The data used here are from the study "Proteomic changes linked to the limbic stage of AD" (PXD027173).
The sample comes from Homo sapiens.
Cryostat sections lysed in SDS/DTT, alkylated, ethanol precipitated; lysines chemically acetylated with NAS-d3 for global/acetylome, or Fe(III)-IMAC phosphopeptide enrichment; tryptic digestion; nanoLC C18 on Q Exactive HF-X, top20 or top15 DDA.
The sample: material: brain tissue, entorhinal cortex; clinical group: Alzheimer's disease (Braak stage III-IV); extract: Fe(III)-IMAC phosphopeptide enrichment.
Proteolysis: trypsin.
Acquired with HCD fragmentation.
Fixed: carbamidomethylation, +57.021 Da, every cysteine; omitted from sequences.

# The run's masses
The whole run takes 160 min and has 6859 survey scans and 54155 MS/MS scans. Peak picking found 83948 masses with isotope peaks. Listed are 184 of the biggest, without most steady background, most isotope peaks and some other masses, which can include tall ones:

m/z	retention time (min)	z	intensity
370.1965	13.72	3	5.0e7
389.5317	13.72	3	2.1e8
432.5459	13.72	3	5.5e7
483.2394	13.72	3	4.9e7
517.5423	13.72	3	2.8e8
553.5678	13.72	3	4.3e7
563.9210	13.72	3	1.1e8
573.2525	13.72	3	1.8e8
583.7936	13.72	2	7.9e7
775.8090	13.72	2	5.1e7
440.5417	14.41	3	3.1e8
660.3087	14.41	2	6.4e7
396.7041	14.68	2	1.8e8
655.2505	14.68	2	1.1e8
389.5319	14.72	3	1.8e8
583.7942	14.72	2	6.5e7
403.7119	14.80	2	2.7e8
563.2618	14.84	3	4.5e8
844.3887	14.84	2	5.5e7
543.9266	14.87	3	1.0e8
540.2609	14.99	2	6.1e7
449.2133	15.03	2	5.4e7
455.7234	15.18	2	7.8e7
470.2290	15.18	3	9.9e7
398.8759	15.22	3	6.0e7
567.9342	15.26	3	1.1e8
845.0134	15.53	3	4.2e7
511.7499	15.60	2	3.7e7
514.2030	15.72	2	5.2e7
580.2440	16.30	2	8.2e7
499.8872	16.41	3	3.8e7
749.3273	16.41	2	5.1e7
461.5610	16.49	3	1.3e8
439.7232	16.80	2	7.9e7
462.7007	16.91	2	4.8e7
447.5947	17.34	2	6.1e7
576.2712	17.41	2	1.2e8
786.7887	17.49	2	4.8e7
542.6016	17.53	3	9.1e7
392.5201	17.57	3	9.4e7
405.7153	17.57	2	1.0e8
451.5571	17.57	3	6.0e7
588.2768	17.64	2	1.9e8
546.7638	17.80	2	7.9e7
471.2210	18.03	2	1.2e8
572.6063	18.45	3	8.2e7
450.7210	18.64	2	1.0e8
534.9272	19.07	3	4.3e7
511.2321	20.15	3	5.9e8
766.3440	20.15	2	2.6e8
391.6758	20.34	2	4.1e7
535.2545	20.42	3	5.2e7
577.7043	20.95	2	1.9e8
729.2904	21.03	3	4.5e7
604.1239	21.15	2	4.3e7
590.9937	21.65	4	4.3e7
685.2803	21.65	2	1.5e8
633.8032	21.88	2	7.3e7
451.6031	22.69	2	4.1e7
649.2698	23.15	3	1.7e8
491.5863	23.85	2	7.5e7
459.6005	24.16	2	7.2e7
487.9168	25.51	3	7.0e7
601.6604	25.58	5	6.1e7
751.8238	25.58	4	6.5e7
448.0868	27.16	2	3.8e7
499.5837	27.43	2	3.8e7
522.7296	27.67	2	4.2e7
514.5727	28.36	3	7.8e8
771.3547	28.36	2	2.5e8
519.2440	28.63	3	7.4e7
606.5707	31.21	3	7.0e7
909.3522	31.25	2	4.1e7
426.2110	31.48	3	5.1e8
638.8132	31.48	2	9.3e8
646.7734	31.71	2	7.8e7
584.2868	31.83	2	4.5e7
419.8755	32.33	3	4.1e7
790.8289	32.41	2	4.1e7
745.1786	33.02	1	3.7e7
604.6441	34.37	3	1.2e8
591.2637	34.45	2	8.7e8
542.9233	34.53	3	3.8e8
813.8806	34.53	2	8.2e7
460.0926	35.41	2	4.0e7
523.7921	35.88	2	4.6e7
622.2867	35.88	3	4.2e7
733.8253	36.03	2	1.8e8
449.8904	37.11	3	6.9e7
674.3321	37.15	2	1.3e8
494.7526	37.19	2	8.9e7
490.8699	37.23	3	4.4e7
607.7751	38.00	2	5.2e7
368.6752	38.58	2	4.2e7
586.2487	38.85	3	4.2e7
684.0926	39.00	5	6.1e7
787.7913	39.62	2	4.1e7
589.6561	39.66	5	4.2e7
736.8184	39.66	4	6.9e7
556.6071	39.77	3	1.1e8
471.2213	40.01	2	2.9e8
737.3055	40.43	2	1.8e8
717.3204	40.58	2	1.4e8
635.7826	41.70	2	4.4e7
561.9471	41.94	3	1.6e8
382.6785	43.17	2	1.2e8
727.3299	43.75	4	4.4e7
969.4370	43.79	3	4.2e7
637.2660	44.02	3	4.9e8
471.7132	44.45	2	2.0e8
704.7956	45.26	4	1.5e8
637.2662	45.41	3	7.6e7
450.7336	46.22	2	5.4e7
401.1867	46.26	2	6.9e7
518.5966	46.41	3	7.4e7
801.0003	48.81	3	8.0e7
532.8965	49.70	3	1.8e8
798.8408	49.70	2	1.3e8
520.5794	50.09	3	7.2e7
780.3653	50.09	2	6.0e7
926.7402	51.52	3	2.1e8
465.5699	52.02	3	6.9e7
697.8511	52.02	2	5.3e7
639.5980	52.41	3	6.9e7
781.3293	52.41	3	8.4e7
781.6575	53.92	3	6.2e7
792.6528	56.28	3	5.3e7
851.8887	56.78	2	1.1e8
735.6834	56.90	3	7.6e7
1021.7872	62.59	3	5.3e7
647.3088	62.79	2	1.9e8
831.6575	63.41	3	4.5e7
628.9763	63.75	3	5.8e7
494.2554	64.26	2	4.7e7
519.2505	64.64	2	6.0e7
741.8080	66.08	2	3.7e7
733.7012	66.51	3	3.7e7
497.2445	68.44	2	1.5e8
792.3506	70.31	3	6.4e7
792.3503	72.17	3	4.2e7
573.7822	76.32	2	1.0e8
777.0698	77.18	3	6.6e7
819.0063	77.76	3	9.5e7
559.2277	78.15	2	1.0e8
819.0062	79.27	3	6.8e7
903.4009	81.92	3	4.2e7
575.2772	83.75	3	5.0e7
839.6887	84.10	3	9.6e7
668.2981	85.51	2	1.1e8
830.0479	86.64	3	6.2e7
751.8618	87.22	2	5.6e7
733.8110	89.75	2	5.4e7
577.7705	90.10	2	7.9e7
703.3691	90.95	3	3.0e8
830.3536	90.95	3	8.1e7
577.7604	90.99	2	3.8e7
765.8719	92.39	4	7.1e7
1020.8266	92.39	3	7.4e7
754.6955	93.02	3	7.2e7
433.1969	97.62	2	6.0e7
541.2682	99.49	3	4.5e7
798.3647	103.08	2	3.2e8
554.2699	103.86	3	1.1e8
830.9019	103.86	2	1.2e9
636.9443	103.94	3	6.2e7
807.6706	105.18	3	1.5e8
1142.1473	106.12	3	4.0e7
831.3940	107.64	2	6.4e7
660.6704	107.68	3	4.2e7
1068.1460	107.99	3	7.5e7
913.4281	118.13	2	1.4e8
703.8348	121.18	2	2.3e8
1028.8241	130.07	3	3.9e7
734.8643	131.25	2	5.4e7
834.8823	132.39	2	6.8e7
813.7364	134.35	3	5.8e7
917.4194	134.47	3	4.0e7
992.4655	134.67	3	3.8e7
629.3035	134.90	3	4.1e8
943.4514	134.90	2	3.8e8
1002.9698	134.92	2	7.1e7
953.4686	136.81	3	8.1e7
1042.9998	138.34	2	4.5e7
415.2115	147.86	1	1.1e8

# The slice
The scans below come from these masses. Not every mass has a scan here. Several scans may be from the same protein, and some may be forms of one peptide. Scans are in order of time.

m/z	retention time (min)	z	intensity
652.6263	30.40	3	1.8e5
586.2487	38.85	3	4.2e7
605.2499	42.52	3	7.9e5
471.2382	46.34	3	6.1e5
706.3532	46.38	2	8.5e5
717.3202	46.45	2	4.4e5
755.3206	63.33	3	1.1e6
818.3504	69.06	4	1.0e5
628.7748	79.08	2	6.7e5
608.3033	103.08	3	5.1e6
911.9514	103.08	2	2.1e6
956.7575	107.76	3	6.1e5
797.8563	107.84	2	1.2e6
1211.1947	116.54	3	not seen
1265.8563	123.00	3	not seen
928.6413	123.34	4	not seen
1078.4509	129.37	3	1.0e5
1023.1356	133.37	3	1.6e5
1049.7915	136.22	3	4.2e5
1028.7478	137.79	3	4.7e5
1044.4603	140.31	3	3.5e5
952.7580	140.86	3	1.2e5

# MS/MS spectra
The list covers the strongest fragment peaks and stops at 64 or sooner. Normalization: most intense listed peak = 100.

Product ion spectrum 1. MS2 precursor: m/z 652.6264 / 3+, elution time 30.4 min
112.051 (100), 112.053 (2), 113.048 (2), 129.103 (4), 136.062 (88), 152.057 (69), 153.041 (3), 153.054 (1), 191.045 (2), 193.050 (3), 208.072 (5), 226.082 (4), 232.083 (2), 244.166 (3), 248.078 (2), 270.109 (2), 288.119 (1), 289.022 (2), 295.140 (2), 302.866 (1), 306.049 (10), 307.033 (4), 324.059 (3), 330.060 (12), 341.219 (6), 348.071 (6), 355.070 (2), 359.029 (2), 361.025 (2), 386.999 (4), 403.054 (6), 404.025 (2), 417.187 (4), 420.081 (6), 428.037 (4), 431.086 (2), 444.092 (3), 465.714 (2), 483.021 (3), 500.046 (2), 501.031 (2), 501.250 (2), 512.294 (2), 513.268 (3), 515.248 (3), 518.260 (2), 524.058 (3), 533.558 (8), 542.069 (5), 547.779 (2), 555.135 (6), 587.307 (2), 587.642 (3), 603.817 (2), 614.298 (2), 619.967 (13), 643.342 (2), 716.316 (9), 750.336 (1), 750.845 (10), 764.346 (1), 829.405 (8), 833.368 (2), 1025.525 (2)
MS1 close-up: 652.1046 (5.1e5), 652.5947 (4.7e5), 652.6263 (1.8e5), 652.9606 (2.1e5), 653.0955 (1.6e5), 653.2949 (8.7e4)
Peak identities:
244.166  y2 +PK
341.219  y3 +P
643.342  y7
829.405  y9 +GE
1025.525  y11 +PV
513.268  y11++
764.346  b7
129.103  y1-H2O
547.779  y12-H3PO4++
512.294  b5-H3PO4
833.368  b8-H3PO4
417.187  b8-H3PO4++
465.714  b9-H3PO4++
515.248  b10-H3PO4++
619.967  precursor-H3PO4+++
Peptide: AKSRS[Phospho]PGS[Phospho]PVGEGTGSPPK (confidence 70%); alternatively AKS[Phospho]RSPGS[Phospho]PVGEGTGSPPK (confidence 20%)

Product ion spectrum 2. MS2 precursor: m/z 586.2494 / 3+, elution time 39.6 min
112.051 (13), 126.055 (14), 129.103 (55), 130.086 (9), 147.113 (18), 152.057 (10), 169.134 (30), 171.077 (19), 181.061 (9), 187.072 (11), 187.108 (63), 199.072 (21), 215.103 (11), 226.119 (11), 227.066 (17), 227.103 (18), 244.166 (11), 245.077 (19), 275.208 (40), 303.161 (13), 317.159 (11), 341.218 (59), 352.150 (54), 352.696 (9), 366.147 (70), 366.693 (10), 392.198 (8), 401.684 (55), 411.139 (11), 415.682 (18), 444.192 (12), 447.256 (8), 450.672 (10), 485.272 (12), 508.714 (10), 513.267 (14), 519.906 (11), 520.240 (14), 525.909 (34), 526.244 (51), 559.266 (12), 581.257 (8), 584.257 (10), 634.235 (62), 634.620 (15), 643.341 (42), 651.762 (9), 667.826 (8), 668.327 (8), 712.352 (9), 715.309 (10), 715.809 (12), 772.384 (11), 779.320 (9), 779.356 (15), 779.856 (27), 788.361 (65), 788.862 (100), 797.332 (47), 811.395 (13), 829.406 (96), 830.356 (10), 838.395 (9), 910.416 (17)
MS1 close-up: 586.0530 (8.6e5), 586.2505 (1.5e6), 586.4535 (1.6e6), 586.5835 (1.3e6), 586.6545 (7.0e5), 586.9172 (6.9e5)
Peak identities:
147.113  y1 +K
244.166  y2 +P
341.218  y3 +P
485.272  y5 +GS
643.341  y7 +GT
772.384  y8 +E
829.406  y9 +G
513.267  y11++ +PV
411.139  b3 +SRS[Phospho]
129.103  y1-H2O
130.086  y1-NH3
811.395  y9-H2O
634.235  b6-H3PO4
366.147  b7-H3PO4++
830.356  b8-H3PO4
415.682  b8-H3PO4++
444.192  b9-H3PO4++
508.714  b10-H3PO4++
Peptide: SRS[Phospho]PGS[Phospho]PVGEGTGSPPK (confidence 55%); alternatively S[Phospho]RSPGS[Phospho]PVGEGTGSPPK (confidence 35%); alternatively S[Phospho]RS[Phospho]PGSPVGEGTGSPPK (confidence 10%)

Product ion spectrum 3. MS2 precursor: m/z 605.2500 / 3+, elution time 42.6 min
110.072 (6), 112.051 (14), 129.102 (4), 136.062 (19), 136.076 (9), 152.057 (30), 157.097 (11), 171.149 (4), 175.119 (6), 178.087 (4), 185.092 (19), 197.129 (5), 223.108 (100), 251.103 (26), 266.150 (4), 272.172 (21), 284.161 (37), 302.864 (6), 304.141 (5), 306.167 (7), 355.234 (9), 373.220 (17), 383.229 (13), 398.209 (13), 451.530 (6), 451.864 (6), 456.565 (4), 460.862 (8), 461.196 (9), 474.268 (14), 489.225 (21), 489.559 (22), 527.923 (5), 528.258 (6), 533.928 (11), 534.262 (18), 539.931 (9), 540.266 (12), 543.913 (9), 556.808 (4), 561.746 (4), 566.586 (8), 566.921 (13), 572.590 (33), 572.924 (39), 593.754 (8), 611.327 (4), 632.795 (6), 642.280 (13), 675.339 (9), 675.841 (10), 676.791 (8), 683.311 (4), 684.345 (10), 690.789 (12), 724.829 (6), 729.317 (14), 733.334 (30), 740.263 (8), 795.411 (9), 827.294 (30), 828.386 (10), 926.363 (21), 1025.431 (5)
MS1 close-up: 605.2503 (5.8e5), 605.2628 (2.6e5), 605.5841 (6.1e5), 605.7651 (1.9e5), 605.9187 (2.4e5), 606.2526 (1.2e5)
Peak identities:
175.119  y1 +R
373.220  y3 +PT
474.268  y4 +T
611.327  y5 +H
306.167  y5++
795.411  y7 +PS
398.209  y7++
593.754  y10++ +HSS[Phospho]
642.280  y11++ +P
251.103  b2 +SY
676.791  y12-H3PO4++
733.334  y13-H3PO4++
223.108  a2
572.590  precursor-H3PO4+++
110.072  imm(H)
136.076  imm(Y)
572.924  precursor-H3PO4+++ M+1
Peptide: SYIS[Phospho]PHSS[Phospho]PSHTPTR (confidence 70%); alternatively SYIS[Phospho]PHS[Phospho]SPSHTPTR (confidence 25%)

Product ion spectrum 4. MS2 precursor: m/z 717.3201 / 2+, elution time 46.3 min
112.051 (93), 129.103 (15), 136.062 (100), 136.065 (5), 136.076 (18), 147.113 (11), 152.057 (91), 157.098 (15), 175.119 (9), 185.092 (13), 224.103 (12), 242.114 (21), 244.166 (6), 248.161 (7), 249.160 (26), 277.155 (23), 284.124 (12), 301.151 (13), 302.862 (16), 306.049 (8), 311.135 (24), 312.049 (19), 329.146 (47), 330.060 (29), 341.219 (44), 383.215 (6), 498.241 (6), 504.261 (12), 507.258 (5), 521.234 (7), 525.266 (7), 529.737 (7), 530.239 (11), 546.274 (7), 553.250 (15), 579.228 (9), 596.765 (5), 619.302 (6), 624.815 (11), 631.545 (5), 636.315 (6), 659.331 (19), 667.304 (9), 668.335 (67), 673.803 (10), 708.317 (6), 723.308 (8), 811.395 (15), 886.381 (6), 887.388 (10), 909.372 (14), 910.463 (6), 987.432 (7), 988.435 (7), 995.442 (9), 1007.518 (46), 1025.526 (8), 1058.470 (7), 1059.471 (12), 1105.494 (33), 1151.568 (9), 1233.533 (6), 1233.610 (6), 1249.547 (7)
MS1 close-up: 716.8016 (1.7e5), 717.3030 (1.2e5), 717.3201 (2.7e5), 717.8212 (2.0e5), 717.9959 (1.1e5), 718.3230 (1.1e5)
Peak identities:
147.113  y1 +K
244.166  y2 +P
341.219  y3 +P
723.308  y7
909.372  y9 +GE
1105.494  y11 +PV
553.250  y11++
596.765  y12++ +S
1249.547  y13 +G
673.803  y14++ +P
185.092  b2 +SP
242.114  b3 +G
329.146  b4 +S
525.266  b6 +PV
129.103  y1-H2O
811.395  y9-H3PO4
910.463  y10-H3PO4
1007.518  y11-H3PO4
504.261  y11-H3PO4++
1151.568  y13-H3PO4
624.815  y14-H3PO4++
224.103  b3-H2O
311.135  b4-H2O
507.258  b6-H2O
995.442  b12-H3PO4
157.098  a2
301.151  a4
668.335  precursor-H3PO4++
708.317  precursor-H2O++
Peptide: SPGSPVGEGTGS[Phospho]PPK (confidence 80%); alternatively SPGSPVGEGT[Phospho]GSPPK (confidence 15%)

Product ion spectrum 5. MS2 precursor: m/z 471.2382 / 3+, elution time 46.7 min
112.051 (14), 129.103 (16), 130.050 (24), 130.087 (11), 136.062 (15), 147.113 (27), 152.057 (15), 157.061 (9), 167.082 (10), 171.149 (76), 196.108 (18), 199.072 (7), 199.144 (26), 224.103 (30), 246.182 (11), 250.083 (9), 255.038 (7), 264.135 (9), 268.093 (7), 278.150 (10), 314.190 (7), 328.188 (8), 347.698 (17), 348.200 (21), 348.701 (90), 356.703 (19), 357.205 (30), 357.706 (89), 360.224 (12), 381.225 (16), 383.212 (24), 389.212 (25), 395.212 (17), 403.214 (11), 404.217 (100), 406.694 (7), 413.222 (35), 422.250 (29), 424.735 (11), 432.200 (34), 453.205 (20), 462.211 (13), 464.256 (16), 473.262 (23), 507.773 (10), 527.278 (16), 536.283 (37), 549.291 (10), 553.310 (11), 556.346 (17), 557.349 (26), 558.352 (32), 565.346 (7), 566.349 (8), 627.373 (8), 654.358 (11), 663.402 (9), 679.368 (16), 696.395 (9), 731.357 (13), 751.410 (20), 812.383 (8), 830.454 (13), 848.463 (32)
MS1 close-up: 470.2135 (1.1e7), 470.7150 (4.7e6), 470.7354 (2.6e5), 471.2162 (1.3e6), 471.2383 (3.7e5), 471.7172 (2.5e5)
Peak identities:
147.113  y1 +K
381.225  y3 +PH
553.310  y5 +TA
654.358  y6 +T
751.410  y7 +P
848.463  y8 +P
424.735  y8++
473.262  y9++ +P
199.144  b2 +VV
129.103  y1-H2O
130.087  y1-NH3
536.283  y5-NH3
830.454  y8-H2O
464.256  y9-H2O++
507.773  y10-H3PO4++
171.149  a2
Peptide: VVTS[Phospho]PPPTTAPHK (confidence 98%)

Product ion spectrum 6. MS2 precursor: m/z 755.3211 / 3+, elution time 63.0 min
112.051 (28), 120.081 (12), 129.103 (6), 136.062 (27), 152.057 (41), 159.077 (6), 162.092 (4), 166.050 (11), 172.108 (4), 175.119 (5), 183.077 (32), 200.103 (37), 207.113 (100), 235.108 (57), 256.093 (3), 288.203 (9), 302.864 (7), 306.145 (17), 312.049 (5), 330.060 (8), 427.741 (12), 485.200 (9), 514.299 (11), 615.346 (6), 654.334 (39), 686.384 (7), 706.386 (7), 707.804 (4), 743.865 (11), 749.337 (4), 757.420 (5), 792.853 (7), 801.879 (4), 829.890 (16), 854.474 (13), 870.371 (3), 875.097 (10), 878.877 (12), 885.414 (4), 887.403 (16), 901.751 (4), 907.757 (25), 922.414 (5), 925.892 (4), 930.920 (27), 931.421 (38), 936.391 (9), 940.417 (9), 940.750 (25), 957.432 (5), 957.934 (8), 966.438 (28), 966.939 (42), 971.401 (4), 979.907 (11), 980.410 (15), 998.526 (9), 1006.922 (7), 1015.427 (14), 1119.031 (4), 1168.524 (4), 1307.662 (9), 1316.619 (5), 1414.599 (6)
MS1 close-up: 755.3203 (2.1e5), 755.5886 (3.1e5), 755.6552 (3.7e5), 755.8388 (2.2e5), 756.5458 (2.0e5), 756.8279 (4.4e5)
Peak identities:
749.337  y12++
792.853  y13++ +S
878.877  y15++ +GD
936.391  y16++ +D
979.907  y17++ +S
1015.427  y18++ +A
235.108  b2 +SF
306.145  b3 +A
129.103  y1-H2O
743.865  y13-H3PO4++
829.890  y15-H3PO4++
870.371  y15-NH3++
887.403  y16-H3PO4++
930.920  y17-H3PO4++
971.401  y17-NH3++
966.438  y18-H3PO4++
1006.922  y18-NH3++
207.113  a2
120.081  imm(F)
931.421  y17-H3PO4++ M+1
966.939  y18-H3PO4++ M+1
980.410  y17++ M+1
Peptide: SFASDGDSGTCSPLRHS[Phospho]FQK (confidence 60%); alternatively SFASDGDSGTCS[Phospho]PLRHSFQK (confidence 25%); alternatively other (confidence 15%)

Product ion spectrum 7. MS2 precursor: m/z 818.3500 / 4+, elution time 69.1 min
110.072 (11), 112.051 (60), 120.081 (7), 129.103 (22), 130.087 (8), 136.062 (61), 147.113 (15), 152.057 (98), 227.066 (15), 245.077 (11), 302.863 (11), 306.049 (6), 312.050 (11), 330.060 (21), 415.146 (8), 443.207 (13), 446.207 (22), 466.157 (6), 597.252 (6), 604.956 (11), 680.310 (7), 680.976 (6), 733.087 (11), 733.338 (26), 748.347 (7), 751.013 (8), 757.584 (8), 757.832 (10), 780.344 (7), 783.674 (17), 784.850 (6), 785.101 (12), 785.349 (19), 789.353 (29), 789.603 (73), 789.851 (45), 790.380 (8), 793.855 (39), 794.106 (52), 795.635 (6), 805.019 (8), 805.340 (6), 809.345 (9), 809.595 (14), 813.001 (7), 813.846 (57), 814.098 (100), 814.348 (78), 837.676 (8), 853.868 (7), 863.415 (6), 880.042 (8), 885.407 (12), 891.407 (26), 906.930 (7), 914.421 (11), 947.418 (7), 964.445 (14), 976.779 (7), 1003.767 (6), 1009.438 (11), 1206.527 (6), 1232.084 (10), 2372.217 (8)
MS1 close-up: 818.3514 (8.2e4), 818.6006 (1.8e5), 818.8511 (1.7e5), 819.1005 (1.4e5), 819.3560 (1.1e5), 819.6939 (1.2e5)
Peak identities:
147.113  y1 +K
748.347  y6
885.407  y7 +H
443.207  y7++
733.338  y12++
863.415  y14++ +FL
906.930  y15++ +S
604.956  y15+++
964.445  y16++ +D
245.077  b2 +ED
129.103  y1-H2O
130.087  y1-NH3
1206.527  y21-NH3++
227.066  b2-H2O
415.146  b4-H3PO4
914.421  b9-H3PO4
813.846  precursor-NH3++++
110.072  imm(H)
120.081  imm(F)
814.098  precursor-NH3++++ M+1
814.348  precursor-NH3++++ M+2
Peptide: EDS[Phospho]TSIKGNSDQDSFLHENSLHQEESQK isolated at M+1 (confidence 20%); alternatively EDSTS[Phospho]IKGNSDQDSFLHENSLHQEESQK isolated at M+1 (confidence 20%); alternatively EDSTS[Phospho]IKGNSDQ[Deamidated]DSFLHENSLHQEESQK (confidence 15%); alternatively EDSTSIKGNS[Phospho]DQDSFLHENSLHQEESQK isolated at M+1 (confidence 10%); alternatively other (confidence 35%)

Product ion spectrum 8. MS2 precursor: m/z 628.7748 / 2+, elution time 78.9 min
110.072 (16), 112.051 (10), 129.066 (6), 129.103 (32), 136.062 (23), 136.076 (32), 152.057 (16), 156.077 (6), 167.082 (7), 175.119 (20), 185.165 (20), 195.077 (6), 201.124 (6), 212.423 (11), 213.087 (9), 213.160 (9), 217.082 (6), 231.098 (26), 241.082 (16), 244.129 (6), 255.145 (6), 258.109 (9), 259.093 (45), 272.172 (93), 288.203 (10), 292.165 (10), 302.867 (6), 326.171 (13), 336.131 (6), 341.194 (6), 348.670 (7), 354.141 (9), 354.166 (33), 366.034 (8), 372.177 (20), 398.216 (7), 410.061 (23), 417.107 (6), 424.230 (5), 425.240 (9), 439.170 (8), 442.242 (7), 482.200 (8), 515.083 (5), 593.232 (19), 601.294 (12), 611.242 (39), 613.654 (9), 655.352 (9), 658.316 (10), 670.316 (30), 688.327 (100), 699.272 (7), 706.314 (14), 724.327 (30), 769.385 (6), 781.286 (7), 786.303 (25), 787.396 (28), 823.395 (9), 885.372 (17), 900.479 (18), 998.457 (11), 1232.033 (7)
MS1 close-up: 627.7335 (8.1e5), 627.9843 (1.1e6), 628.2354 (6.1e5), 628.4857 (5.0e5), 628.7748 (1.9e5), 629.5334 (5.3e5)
Peak identities:
175.119  y1 +R
288.203  y2 +L
699.272  y5 +S[Phospho]DE
786.303  y6 +S
885.372  y7 +V
998.457  y8 +L
259.093  b2 +EE
372.177  b3 +L
601.294  y5-H3PO4
688.327  y6-H3PO4
787.396  y7-H3PO4
900.479  y8-H3PO4
241.082  b2-H2O
354.166  b3-H2O
231.098  a2
Peptide: EELVSS[Phospho]DELR (confidence 99%)

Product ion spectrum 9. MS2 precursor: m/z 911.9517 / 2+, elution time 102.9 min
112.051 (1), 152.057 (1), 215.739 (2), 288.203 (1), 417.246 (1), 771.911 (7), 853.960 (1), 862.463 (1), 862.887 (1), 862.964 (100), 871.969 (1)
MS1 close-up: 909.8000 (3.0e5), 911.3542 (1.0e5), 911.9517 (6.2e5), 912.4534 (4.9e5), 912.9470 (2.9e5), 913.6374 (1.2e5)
Peak identities:
288.203  y2 +LR
417.246  y3 +E
771.911  y13++
862.964  precursor-H3PO4++
Peptide: LS[Phospho]PIREELVSSDELR (confidence 60%); alternatively other (confidence 40%)

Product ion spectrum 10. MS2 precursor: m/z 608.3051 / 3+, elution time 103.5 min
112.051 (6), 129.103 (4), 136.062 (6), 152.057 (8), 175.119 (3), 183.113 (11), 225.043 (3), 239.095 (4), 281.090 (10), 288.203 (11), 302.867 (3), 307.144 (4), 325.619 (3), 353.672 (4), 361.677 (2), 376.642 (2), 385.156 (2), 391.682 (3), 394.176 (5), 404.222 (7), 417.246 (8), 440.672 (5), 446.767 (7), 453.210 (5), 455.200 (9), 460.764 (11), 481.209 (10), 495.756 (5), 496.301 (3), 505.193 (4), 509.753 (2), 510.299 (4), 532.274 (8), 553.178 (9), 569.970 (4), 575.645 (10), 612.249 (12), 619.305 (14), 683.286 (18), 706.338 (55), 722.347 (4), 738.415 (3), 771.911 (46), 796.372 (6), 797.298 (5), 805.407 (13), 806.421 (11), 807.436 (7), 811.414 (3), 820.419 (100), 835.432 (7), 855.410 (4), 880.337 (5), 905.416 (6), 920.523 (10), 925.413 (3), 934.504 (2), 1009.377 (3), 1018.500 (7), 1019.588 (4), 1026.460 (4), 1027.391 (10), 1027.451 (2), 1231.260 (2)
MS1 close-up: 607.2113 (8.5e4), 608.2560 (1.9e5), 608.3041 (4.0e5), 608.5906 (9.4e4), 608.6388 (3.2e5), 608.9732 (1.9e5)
Peak identities:
175.119  y1 +R
288.203  y2 +L
417.246  y3 +E
532.274  y4 +D
619.305  y5 +S
706.338  y6 +S
353.672  y6++
805.407  y7 +V
771.911  y13++
855.410  y14++ +S[Phospho]
281.090  b2 +LS[Phospho]
905.416  b7
453.210  b7++
1018.500  b8 +L
509.753  b8++
806.421  y14-H3PO4++
183.113  b2-H3PO4
807.436  b7-H3PO4
404.222  b7-H3PO4++
920.523  b8-H3PO4
460.764  b8-H3PO4++
1019.588  b9-H3PO4
510.299  b9-H3PO4++
575.645  precursor-H3PO4+++
738.415  int. PIREEL
Peptide: LS[Phospho]PIREELVSSDELR (confidence 99%)

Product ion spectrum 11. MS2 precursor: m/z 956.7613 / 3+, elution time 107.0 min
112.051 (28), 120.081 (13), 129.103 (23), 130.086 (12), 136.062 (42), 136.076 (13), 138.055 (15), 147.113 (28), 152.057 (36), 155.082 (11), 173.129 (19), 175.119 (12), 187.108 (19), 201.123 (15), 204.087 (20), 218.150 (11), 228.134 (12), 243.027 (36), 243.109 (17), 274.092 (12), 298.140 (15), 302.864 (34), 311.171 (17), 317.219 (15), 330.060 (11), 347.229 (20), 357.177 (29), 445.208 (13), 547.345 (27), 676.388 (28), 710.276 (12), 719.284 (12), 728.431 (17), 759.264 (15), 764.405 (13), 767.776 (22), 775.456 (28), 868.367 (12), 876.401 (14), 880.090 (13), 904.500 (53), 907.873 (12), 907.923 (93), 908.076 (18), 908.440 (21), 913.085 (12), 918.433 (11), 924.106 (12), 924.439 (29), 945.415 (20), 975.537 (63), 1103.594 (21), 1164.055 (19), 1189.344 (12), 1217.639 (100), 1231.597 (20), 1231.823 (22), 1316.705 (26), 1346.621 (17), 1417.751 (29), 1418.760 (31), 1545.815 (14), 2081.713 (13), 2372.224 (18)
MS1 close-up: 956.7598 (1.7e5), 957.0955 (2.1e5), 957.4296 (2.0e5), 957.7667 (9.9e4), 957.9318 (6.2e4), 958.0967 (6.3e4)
Peak identities:
147.113  y1 +K
347.229  y3 +TV
547.345  y5 +SL
676.388  y6 +E
775.456  y7 +V
904.500  y8 +E
975.537  y9 +A
1103.594  y10 +Q
1217.639  y11 +N
1316.705  y12 +V
1417.751  y13 +T
1545.815  y14 +Q
129.103  y1-H2O
130.086  y1-NH3
764.405  y14-H2O++
767.776  b14-H2O++
924.106  precursor-H3PO4+++
924.439  precursor-H3PO4+++ M+1
1418.760  y13 M+1
Peptide: QDKS[Phospho]SGASSES[Phospho]VQTVNQAEVESLTVK (confidence 10%); alternatively QDKS[Phospho]S[Phospho]GASSESVQTVNQAEVESLTVK (confidence 10%); alternatively QDKSS[Phospho]GASSES[Phospho]VQTVNQAEVESLTVK (confidence 10%); alternatively QDKS[Phospho]SGAS[Phospho]SESVQTVNQAEVESLTVK (confidence 10%); alternatively other (confidence 60%)

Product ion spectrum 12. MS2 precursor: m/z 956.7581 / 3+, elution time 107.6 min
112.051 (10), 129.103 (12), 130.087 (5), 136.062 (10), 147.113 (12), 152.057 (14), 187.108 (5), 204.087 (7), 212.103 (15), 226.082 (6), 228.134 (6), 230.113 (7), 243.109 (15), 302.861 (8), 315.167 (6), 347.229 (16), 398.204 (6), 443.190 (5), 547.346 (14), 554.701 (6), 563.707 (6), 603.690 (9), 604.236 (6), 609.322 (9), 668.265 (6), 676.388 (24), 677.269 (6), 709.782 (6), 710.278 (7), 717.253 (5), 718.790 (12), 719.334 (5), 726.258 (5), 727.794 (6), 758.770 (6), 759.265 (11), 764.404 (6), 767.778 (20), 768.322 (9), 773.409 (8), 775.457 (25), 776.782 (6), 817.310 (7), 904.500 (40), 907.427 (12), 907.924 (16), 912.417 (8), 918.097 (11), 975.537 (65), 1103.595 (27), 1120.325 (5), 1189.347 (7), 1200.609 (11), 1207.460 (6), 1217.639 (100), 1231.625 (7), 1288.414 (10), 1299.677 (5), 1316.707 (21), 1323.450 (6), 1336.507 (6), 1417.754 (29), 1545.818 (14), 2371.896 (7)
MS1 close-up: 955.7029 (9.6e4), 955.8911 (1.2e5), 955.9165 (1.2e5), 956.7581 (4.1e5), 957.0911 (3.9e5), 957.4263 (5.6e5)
Peak identities:
147.113  y1 +K
347.229  y3 +TV
547.346  y5 +SL
676.388  y6 +E
775.457  y7 +V
904.500  y8 +E
975.537  y9 +A
1103.595  y10 +Q
1217.639  y11 +N
609.322  y11++
1316.707  y12 +V
1417.754  y13 +T
1545.818  y14 +Q
773.409  y14++
230.113  b4++
1323.450  b12
726.258  b13++ +Q
776.782  b14++ +T
129.103  y1-H2O
130.087  y1-NH3
1200.609  y11-NH3
1299.677  y12-NH3
764.404  y14-H2O++
226.082  b2-H2O
1120.325  b10-NH3
563.707  b11-H3PO4++
603.690  b11-H2O++
677.269  b13-H3PO4++
717.253  b13-H2O++
727.794  b14-H3PO4++
767.778  b14-H2O++
817.310  b15-H2O++
187.108  int. SV
228.134  int. VQ
243.109  int. NQ
315.167  int. SVQ
443.190  int. NQAE
Peptide: QDKSS[Phospho]GAS[Phospho]SESVQTVNQAEVESLTVK (confidence 20%); alternatively QDKS[Phospho]S[Phospho]GASSESVQTVNQAEVESLTVK (confidence 20%); alternatively QDKS[Phospho]SGAS[Phospho]SESVQTVNQAEVESLTVK (confidence 15%); alternatively QDKSS[Phospho]GASS[Phospho]ESVQTVNQAEVESLTVK (confidence 15%); alternatively other (confidence 30%)

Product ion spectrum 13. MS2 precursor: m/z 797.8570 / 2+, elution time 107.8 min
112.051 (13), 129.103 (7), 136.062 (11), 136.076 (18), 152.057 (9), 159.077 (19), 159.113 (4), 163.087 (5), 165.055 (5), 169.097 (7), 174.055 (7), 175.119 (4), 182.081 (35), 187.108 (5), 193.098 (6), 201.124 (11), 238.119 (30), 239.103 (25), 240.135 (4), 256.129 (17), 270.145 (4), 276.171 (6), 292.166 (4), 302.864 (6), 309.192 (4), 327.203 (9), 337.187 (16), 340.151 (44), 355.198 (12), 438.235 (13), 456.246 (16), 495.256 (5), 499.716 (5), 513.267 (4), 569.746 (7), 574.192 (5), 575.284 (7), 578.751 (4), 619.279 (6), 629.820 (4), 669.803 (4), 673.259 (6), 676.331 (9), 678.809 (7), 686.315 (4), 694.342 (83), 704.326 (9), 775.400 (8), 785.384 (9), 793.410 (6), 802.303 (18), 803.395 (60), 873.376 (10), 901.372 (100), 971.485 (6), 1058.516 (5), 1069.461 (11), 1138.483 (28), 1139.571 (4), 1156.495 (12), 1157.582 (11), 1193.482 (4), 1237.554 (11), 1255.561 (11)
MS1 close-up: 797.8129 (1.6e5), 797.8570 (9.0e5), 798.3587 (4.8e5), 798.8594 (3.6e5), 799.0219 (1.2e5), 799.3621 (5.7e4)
Peak identities:
182.081  y1 +Y
239.103  y2 +G
340.151  y3 +T
694.342  y7
793.410  y8 +V
292.166  b2 +KY
574.192  b4 +S[Phospho]D
673.259  b5 +V
802.303  b6 +E
901.372  b7 +V
499.716  b8++ +P
1069.461  b9 +A
1156.495  b10 +S
578.751  b10++
1255.561  b11 +V
678.809  b12++ +T
676.331  y7-H2O
775.400  y8-H2O
575.284  b5-H3PO4
704.326  b6-H3PO4
803.395  b7-H3PO4
971.485  b9-H3PO4
1058.516  b10-H3PO4
1138.483  b10-H2O
569.746  b10-H2O++
1157.582  b11-H3PO4
1237.554  b11-H2O
619.279  b11-H2O++
629.820  b12-H3PO4++
669.803  b12-H2O++
873.376  a7
159.077  int. AS
159.113  int. SV-CO
169.097  int. PA
187.108  int. SV
201.124  int. VT
238.119  int. PAS-H2O
256.129  int. PAS
355.198  int. VPAS
456.246  int. PASVT
513.267  int. PASVTG
136.076  imm(Y)
Peptide: KYS[Phospho]DVEVPASVTGY (confidence 99%)

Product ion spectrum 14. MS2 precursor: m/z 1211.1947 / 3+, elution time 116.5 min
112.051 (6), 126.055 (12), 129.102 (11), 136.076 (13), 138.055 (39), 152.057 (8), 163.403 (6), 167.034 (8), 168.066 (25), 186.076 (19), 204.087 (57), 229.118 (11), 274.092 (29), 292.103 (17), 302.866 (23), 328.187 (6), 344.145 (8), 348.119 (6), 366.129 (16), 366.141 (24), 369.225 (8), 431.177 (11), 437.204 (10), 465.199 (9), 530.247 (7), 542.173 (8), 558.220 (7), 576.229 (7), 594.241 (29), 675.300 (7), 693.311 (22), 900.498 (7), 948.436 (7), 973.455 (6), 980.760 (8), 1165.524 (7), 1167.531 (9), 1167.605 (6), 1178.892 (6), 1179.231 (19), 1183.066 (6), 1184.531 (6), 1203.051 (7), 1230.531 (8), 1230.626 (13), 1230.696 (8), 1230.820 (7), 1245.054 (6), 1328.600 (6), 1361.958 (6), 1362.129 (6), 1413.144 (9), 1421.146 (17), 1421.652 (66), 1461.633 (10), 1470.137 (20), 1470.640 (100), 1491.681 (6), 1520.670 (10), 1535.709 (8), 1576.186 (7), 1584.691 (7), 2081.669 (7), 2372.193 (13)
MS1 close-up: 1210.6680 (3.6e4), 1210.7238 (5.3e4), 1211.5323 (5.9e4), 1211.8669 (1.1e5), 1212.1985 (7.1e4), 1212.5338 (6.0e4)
Peak identities:
1584.691  y13
1470.137  y27++
366.129  b3 +YSD
465.199  b4 +V
594.241  b5 +E
693.311  b6 +V
948.436  b9 +PAS
129.102  y1-H2O
1421.146  y27-H3PO4++
1461.633  y27-NH3++
348.119  b3-H2O
576.229  b5-H2O
675.300  b6-H2O
437.204  a4
136.076  imm(Y)
Peptide: YSDVEVPASVTGYSFASDGDSGTCSPLRHS[Phospho]FQK (confidence 30%); alternatively YSDVEVPASVTGYSFASDGDSGTCS[Phospho]PLRHSFQK (confidence 20%); alternatively other (confidence 50%)

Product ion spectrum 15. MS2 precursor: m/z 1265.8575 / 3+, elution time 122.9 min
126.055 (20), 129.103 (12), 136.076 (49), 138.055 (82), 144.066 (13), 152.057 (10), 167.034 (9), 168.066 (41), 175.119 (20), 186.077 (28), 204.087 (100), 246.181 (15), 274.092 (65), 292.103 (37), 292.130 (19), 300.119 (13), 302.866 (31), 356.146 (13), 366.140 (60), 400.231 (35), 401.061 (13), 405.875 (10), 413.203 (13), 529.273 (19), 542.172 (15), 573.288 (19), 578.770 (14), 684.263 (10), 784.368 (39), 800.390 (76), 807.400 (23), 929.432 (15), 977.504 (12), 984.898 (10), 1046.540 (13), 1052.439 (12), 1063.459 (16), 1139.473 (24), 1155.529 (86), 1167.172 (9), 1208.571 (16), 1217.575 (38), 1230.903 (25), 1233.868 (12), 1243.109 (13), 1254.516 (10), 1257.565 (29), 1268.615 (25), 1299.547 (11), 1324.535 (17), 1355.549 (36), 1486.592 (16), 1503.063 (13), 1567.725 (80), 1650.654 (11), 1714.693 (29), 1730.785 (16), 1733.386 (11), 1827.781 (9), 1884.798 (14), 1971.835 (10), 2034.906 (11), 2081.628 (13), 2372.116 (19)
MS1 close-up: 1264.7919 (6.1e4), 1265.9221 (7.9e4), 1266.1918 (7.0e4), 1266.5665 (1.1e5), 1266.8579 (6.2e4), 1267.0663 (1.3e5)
Peak identities: none made
Peptide: no reliable match

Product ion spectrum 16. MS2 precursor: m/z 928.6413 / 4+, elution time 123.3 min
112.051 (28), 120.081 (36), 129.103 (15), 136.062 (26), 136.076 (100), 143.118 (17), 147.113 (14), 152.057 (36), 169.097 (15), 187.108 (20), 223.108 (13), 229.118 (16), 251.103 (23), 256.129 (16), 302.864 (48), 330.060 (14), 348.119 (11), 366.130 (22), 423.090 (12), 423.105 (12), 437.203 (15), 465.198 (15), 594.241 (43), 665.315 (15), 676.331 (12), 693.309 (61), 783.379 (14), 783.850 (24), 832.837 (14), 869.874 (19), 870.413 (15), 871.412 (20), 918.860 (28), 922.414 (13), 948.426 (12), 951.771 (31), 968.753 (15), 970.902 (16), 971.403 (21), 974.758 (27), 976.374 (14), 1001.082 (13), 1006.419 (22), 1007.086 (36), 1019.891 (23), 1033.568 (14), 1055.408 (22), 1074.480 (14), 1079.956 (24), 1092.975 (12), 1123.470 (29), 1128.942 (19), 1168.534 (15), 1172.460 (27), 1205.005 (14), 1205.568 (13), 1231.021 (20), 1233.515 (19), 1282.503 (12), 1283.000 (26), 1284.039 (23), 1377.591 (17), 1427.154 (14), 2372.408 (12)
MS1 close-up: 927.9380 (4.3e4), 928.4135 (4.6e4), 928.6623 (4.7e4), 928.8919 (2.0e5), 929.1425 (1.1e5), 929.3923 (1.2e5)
Peak identities:
147.113  y1 +K
832.837  y13++
918.860  y15++ +GD
976.374  y16++ +D
1019.891  y17++ +S
1055.408  y18++ +A
1128.942  y19++ +F
1172.460  y20++ +S
1282.503  y22++ +GY
1007.086  y27+++
251.103  b2 +YS
366.130  b3 +D
465.198  b4 +V
594.241  b5 +E
693.309  b6 +V
948.426  b9 +PAS
1205.568  b12 +VTG
129.103  y1-H2O
783.850  y13-H3PO4++
869.874  y15-H3PO4++
970.902  y17-H3PO4++
1006.419  y18-H3PO4++
1079.956  y19-H3PO4++
1123.470  y20-H3PO4++
1205.005  y21-H3PO4++
1233.515  y22-H3PO4++
1284.039  y23-H3PO4++
348.119  b3-H2O
223.108  a2
437.203  a4
665.315  a6
169.097  int. PA
187.108  int. SV
229.118  int. VE
256.129  int. PAS
120.081  imm(F)
136.076  imm(Y)
971.403  y17-H3PO4++ M+1
1283.000  y22++ M+1
Peptide: YSDVEVPASVTGYSFASDGDSGTCS[Phospho]PLRHS[Phospho]FQK (confidence 55%); alternatively YSDVEVPASVTGYSFASDGDS[Phospho]GTCS[Phospho]PLRHSFQK (confidence 15%); alternatively YSDVEVPASVTGYSFASDGDSGT[Phospho]CS[Phospho]PLRHSFQK (confidence 10%); alternatively YSDVEVPASVTGYSFASDGDS[Phospho]GTCSPLRHS[Phospho]FQK (confidence 10%)

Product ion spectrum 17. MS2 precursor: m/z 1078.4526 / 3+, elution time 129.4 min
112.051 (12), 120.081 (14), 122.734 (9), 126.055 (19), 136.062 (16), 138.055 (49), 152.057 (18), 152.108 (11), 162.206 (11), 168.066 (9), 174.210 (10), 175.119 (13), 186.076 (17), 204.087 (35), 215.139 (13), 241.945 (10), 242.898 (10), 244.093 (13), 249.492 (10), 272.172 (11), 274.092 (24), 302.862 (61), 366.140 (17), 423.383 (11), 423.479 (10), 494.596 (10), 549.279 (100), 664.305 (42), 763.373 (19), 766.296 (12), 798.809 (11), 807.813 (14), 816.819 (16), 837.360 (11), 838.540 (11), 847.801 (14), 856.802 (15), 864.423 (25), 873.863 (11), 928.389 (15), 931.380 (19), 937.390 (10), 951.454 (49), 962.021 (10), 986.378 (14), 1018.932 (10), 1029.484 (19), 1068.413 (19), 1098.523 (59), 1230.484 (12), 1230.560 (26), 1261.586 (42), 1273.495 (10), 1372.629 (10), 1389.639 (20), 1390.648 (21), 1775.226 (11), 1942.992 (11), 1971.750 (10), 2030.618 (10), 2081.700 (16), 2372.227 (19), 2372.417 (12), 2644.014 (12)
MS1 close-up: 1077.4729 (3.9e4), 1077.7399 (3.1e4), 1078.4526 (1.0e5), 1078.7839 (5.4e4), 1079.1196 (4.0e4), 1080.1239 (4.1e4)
Peak identities:
175.119  y1 +R
549.279  y4 +PNY
664.305  y5 +D
763.373  y6 +V
864.423  y7 +T
951.454  y8 +S
1098.523  y9 +F
1261.586  y10 +Y
1389.639  y11 +Q
931.380  b8
1971.750  b17
986.378  b17++
1372.629  y11-NH3
1273.495  b12-H3PO4
766.296  b14-H3PO4++
816.819  b15-H3PO4++
856.802  b15-H2O++
937.390  b17-H3PO4++
1018.932  b18-H3PO4++
215.139  int. TL
120.081  imm(F)
1390.648  y11 M+1
Peptide: SAVHYDEES[Phospho]GSEEETLQYFSTVDPNYR isolated at M+1 (confidence 55%); alternatively SAVHYDEESGS[Phospho]EEETLQYFSTVDPNYR isolated at M+1 (confidence 35%); alternatively S[Phospho]AVHYDEESGSEEETLQYFSTVDPNYR isolated at M+1 (confidence 10%)

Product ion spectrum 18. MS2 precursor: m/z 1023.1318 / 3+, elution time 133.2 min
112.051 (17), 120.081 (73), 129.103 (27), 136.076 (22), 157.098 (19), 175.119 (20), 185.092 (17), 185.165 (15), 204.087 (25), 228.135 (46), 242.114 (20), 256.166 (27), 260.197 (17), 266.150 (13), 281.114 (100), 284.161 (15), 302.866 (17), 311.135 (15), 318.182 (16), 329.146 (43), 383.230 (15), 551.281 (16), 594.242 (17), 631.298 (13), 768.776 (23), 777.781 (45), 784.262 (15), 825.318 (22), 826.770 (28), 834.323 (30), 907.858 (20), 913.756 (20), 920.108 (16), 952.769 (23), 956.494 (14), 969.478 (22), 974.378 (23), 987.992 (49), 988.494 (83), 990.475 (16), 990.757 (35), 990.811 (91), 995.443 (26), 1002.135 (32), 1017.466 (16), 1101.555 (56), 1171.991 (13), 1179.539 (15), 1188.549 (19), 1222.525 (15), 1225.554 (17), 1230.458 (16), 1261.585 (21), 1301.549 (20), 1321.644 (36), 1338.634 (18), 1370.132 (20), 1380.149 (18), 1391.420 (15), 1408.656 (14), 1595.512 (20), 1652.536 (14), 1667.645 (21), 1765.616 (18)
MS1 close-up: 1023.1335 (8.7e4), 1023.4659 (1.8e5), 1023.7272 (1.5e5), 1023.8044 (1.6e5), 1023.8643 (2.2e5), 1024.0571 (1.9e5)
Peak identities:
175.119  y1 +R
1225.554  y10
1338.634  y11 +I
987.992  y16++
1370.132  y24++
185.092  b2 +SP
242.114  b3 +G
329.146  b4 +S
311.135  b4-H2O
995.443  b12-H3PO4
157.098  a2
990.475  precursor-H3PO4+++
1017.466  precursor-NH3+++
266.150  int. SPV-H2O
284.161  int. SPV
120.081  imm(F)
988.494  y16++ M+1
Peptide: SPGSPVGEGTGS[Phospho]PPKWQIGEQEFEALM[Oxidation]R (confidence 70%); alternatively SPGSPVGEGT[Phospho]GSPPKWQIGEQEFEALM[Oxidation]R (confidence 15%)

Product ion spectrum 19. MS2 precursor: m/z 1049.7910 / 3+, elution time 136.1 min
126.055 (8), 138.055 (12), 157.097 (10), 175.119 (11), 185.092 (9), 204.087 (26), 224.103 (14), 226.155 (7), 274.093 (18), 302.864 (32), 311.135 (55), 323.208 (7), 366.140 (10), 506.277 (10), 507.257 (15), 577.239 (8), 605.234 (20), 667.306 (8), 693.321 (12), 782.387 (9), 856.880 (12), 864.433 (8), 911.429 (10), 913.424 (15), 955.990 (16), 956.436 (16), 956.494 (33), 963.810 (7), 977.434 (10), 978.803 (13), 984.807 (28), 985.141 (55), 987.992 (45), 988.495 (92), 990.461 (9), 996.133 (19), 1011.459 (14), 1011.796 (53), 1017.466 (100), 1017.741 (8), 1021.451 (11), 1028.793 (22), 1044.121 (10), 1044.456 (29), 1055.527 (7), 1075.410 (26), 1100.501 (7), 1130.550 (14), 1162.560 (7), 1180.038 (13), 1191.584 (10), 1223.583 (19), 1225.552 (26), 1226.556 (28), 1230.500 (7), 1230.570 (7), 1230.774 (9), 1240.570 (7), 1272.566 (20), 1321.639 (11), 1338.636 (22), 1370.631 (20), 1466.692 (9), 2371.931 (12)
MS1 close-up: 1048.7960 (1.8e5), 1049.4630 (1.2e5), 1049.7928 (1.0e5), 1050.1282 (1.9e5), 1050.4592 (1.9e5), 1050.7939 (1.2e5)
Peak identities:
175.119  y1 +R
506.277  y4 +ALM[Oxidation]
782.387  y6 +FE
911.429  y7 +E
1225.552  y10 +GEQ
1338.636  y11 +I
1466.692  y12 +Q
987.992  y16++
185.092  b2 +SP
605.234  b6
955.990  y16-CH4SO++
224.103  b3-H2O
311.135  b4-H3PO4
507.257  b6-H3PO4
693.321  b8-H3PO4
1075.410  b12-H3PO4
1272.566  b24-H3PO4++
157.097  a2
577.239  a6
1044.121  precursor-NH3+++
323.208  int. PPK
956.494  y16-CH4SO++ M+1
988.495  y16++ M+1
1044.456  precursor-NH3+++ M+1
1226.556  y10 M+1
Peptide: SPGS[Phospho]PVGEGTGS[Phospho]PPKWQIGEQEFEALM[Oxidation]R (confidence 40%); alternatively S[Phospho]PGSPVGEGTGS[Phospho]PPKWQIGEQEFEALM[Oxidation]R (confidence 30%); alternatively SPGS[Phospho]PVGEGT[Phospho]GSPPKWQIGEQEFEALM[Oxidation]R (confidence 10%); alternatively S[Phospho]PGSPVGEGT[Phospho]GSPPKWQIGEQEFEALM[Oxidation]R (confidence 5%)

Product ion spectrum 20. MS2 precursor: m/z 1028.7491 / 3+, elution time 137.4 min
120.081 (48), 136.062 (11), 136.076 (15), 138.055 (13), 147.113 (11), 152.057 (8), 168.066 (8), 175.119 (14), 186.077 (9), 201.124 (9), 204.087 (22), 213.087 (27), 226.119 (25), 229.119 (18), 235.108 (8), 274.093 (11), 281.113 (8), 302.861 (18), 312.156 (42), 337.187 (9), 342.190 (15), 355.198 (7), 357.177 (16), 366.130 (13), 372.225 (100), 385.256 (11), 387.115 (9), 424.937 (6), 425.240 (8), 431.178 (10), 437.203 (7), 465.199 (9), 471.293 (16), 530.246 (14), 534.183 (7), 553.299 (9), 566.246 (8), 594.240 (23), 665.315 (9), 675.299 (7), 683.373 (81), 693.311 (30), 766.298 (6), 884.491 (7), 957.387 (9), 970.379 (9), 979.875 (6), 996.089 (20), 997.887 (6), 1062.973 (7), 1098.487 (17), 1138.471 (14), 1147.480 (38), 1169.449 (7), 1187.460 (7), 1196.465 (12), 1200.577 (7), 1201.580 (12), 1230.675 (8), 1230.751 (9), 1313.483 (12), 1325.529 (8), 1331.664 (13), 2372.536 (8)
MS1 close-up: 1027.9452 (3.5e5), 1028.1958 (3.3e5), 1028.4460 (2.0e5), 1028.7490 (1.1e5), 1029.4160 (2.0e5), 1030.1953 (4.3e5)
Peak identities:
175.119  y1 +R
385.256  y3 +PL
957.387  y8
1196.465  y22++
366.130  b3 +YSD
465.199  b4 +V
594.240  b5 +E
693.311  b6 +V
1313.483  y12-H3PO4
766.298  y14-H3PO4++
970.379  y18-H3PO4++
1147.480  y22-H3PO4++
1187.460  y22-H2O++
675.299  b6-H2O
437.203  a4
566.246  a5
665.315  a6
996.089  precursor-H3PO4+++
355.198  int. VPAS
425.240  int. VEVP
431.178  int. SDVE
120.081  imm(F)
136.076  imm(Y)
Peptide: YSDVEVPASVTGYSFAS[Phospho]DGDSGTCS[Phospho]PLR (confidence 65%); alternatively YSDVEVPASVTGYSFAS[Phospho]DGDS[Phospho]GTCSPLR (confidence 10%); alternatively YSDVEVPASVTGYSFAS[Phospho]DGDSGT[Phospho]CSPLR (confidence 10%); alternatively YSDVEVPASVTGYSFASDGDS[Phospho]GTCS[Phospho]PLR (confidence 5%); alternatively other (confidence 10%)

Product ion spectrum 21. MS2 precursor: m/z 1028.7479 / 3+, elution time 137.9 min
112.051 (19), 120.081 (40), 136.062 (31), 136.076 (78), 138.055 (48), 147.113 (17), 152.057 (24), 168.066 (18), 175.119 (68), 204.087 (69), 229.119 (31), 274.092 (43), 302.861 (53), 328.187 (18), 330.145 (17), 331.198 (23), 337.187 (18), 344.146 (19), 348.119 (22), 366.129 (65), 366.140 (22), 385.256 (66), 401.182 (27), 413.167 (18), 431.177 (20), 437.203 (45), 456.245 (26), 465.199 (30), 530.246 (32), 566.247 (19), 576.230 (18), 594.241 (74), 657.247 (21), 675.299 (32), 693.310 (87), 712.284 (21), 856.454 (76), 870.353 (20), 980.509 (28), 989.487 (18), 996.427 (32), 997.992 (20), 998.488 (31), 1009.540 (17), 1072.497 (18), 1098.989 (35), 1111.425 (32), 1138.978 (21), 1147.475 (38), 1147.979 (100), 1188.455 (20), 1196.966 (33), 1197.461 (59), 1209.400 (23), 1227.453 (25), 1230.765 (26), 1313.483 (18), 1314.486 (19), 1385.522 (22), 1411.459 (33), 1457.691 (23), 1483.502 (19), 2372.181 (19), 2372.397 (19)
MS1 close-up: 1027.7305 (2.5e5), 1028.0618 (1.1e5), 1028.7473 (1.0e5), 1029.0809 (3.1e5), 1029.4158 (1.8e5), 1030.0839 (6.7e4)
Peak identities:
175.119  y1 +R
385.256  y3 +PL
712.284  y5 +CS[Phospho]
870.353  y7 +GT
1209.400  y10 +GDS[Phospho]
1411.459  y12 +SD
366.129  b3 +YSD
465.199  b4 +V
594.241  b5 +E
693.310  b6 +V
1111.425  y10-H3PO4
1313.483  y12-H3PO4
657.247  y12-H3PO4++
1147.475  y22-H3PO4++
348.119  b3-H2O
576.230  b5-H2O
675.299  b6-H2O
437.203  a4
566.247  a5
328.187  int. VEV
344.146  int. DVE
431.177  int. SDVE
456.245  int. PASVT
120.081  imm(F)
136.076  imm(Y)
1147.979  y22-H3PO4++ M+1
1314.486  y12-H3PO4 M+1
Peptide: YSDVEVPASVTGYSFASDGDS[Phospho]GTCS[Phospho]PLR (confidence 85%); alternatively other (confidence 15%)

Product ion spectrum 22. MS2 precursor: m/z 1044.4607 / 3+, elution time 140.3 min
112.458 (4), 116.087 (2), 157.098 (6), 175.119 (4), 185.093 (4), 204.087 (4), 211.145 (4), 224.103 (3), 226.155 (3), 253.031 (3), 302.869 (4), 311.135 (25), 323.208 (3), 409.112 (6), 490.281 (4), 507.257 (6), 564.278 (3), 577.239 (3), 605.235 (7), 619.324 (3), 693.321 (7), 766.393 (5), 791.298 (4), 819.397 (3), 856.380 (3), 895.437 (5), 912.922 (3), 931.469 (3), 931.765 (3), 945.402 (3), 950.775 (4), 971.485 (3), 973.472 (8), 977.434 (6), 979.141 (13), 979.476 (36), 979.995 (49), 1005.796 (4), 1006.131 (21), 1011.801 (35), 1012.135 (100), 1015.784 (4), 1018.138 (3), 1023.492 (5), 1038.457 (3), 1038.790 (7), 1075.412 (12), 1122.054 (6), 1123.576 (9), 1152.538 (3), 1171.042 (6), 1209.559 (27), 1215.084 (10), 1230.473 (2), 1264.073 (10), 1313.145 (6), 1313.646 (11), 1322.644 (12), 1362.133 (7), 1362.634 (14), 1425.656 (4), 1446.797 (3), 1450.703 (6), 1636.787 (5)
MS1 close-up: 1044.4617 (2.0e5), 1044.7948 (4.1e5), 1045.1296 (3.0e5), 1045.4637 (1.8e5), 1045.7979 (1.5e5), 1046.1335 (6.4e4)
Peak identities:
175.119  y1 +R
490.281  y4 +ALM
619.324  y5 +E
766.393  y6 +F
895.437  y7 +E
1023.492  y8 +Q
1152.538  y9 +E
1209.559  y10 +G
1322.644  y11 +I
1450.703  y12 +Q
1636.787  y13 +W
931.469  y15++ +PK
979.995  y16++ +P
1171.042  y20++
1264.073  y22++ +GE
1362.133  y24++ +PV
185.093  b2 +SP
409.112  b4 +GS[Phospho]
605.235  b6 +PV
791.298  b8 +GE
971.485  y16-NH3++
1122.054  y20-H3PO4++
1215.084  y22-H3PO4++
1313.145  y24-H3PO4++
224.103  b3-H2O
311.135  b4-H3PO4
507.257  b6-H3PO4
564.278  b7-H3PO4
693.321  b8-H3PO4
1075.412  b12-H3PO4
856.380  b17-H3PO4++
912.922  b18-H3PO4++
157.098  a2
577.239  a6
1011.801  precursor-H3PO4+++
1038.457  precursor-H2O+++
1038.790  precursor-NH3+++
226.155  int. PK
323.208  int. PPK
1012.135  precursor-H3PO4+++ M+1
1313.646  y24-H3PO4++ M+1
1362.634  y24++ M+1
Peptide: SPGS[Phospho]PVGEGTGS[Phospho]PPKWQIGEQEFEALMR (confidence 60%); alternatively S[Phospho]PGSPVGEGTGS[Phospho]PPKWQIGEQEFEALMR (confidence 15%); alternatively SPGS[Phospho]PVGEGT[Phospho]GSPPKWQIGEQEFEALMR (confidence 15%)

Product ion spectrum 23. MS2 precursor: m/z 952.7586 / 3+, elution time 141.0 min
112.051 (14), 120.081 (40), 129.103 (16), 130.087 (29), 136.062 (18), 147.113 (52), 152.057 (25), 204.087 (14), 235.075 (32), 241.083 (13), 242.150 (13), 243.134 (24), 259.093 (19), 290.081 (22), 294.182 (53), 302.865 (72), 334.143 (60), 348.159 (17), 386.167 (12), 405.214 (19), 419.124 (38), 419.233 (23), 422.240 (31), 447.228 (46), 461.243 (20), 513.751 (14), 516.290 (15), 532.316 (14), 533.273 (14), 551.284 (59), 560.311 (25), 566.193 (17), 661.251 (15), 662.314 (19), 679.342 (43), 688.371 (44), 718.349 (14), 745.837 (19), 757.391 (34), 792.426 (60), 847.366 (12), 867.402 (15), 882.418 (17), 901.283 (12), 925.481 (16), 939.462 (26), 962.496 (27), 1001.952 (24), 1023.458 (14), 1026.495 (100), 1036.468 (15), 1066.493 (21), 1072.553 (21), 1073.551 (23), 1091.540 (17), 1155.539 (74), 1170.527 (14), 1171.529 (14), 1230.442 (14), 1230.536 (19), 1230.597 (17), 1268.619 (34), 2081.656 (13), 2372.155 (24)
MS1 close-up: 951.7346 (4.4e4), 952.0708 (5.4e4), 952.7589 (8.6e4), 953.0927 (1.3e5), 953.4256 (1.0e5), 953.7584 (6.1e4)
Peak identities:
147.113  y1 +K
294.182  y2 +F
422.240  y3 +Q
551.284  y4 +E
679.342  y5 +Q
792.426  y6 +I
939.462  y7 +M[Oxidation]
1026.495  y8 +S
513.751  y8++
1155.539  y9 +E
1268.619  y10 +L
334.143  b3 +VSM[Oxidation]
447.228  b4 +I
560.311  b5 +L
688.371  b6 +Q
1023.458  b9 +S[Phospho]PA
1170.527  b10 +F
129.103  y1-H2O
130.087  y1-NH3
405.214  y3-NH3
533.273  y4-H2O
662.314  y5-NH3
962.496  y8-CH4SO
1091.540  y9-CH4SO
757.391  b7-H3PO4
925.481  b9-H3PO4
1072.553  b10-H3PO4
419.233  a4
532.316  a5
235.075  int. SM[Oxidation]
241.083  int. EE-H2O
242.150  int. LQ
243.134  int. EL
259.093  int. EE
290.081  int. CE
348.159  int. SM[Oxidation]I
386.167  int. QEQ
419.124  int. CEE
461.243  int. SM[Oxidation]IL
566.193  int. FCEE
120.081  imm(F)
1073.551  b10-H3PO4 M+1
1171.529  b10 M+1
Peptide: VSM[Oxidation]ILQS[Phospho]PAFCEELESM[Oxidation]IQEQFK (confidence 99%)

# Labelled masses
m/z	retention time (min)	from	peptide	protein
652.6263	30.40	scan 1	AKSRS[Phospho]PGS[Phospho]PVGEGTGSPPK (site uncertain)	ADD1
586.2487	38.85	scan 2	SRS[Phospho]PGS[Phospho]PVGEGTGSPPK (site uncertain)	ADD1
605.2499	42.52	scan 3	SYIS[Phospho]PHSS[Phospho]PSHTPTR (site uncertain)	ATG2B
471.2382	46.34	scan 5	VVTS[Phospho]PPPTTAPHK	ADD1
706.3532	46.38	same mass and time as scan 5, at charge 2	VVTS[Phospho]PPPTTAPHK	ADD1
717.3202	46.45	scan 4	SPGSPVGEGTGS[Phospho]PPK (site uncertain)	ADD1
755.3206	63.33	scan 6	SFASDGDSGTCSPLRHS[Phospho]FQK (site uncertain)	ADD1
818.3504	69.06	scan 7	EDS[Phospho]TSIKGNSDQDSFLHENSLHQEESQK isolated at M+1 (only a guess)	OXR1, if the peptide is right
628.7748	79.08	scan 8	EELVSS[Phospho]DELR	OXR1
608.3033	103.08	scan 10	LS[Phospho]PIREELVSSDELR	OXR1
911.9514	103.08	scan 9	LS[Phospho]PIREELVSSDELR (uncertain)	OXR1, if the peptide is right
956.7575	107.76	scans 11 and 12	QDKSS[Phospho]GAS[Phospho]SESVQTVNQAEVESLTVK (only a guess)	OXR1, if the peptide is right
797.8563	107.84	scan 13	KYS[Phospho]DVEVPASVTGY	ADD1
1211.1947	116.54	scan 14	YSDVEVPASVTGYSFASDGDSGTCSPLRHS[Phospho]FQK (only a guess)	ADD1, if the peptide is right
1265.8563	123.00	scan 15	unknown	-
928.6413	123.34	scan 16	YSDVEVPASVTGYSFASDGDSGTCS[Phospho]PLRHS[Phospho]FQK (site uncertain)	ADD1
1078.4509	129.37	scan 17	SAVHYDEES[Phospho]GSEEETLQYFSTVDPNYR isolated at M+1 (site uncertain)	ATG2B
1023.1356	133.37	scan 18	SPGSPVGEGTGS[Phospho]PPKWQIGEQEFEALM[Oxidation]R (site uncertain)	ADD1
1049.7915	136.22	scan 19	SPGS[Phospho]PVGEGTGS[Phospho]PPKWQIGEQEFEALM[Oxidation]R (site uncertain)	ADD1
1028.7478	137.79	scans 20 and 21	YSDVEVPASVTGYSFASDGDS[Phospho]GTCS[Phospho]PLR	ADD1
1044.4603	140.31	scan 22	SPGS[Phospho]PVGEGTGS[Phospho]PPKWQIGEQEFEALMR (site uncertain)	ADD1
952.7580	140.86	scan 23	VSM[Oxidation]ILQS[Phospho]PAFCEELESM[Oxidation]IQEQFK	ADD1

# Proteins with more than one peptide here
- Scans 1, 2, 4, 5, 6, 13, 16, 18, 19, 20, 21, 22 and 23: 10 peptides of Alpha-adducin (ADD1, P35611). These scans cover residues 9-21, 58-80, 351-382 and 406-439 of its 737 residues. Scan 14 may belong here too.
- Scans 3 and 17: 2 peptides of Autophagy-related protein 2 homolog B (ATG2B, Q96BY7). These scans cover residues 1008-1034 and 1576-1590 of its 2078 residues.
- Scans 8 and 10: 2 peptides of Oxidation resistance protein 1 (OXR1, Q8N573). These scans cover residues 345-359 of its 874 residues. Scans 7, 9, 11 and 12 may belong here too.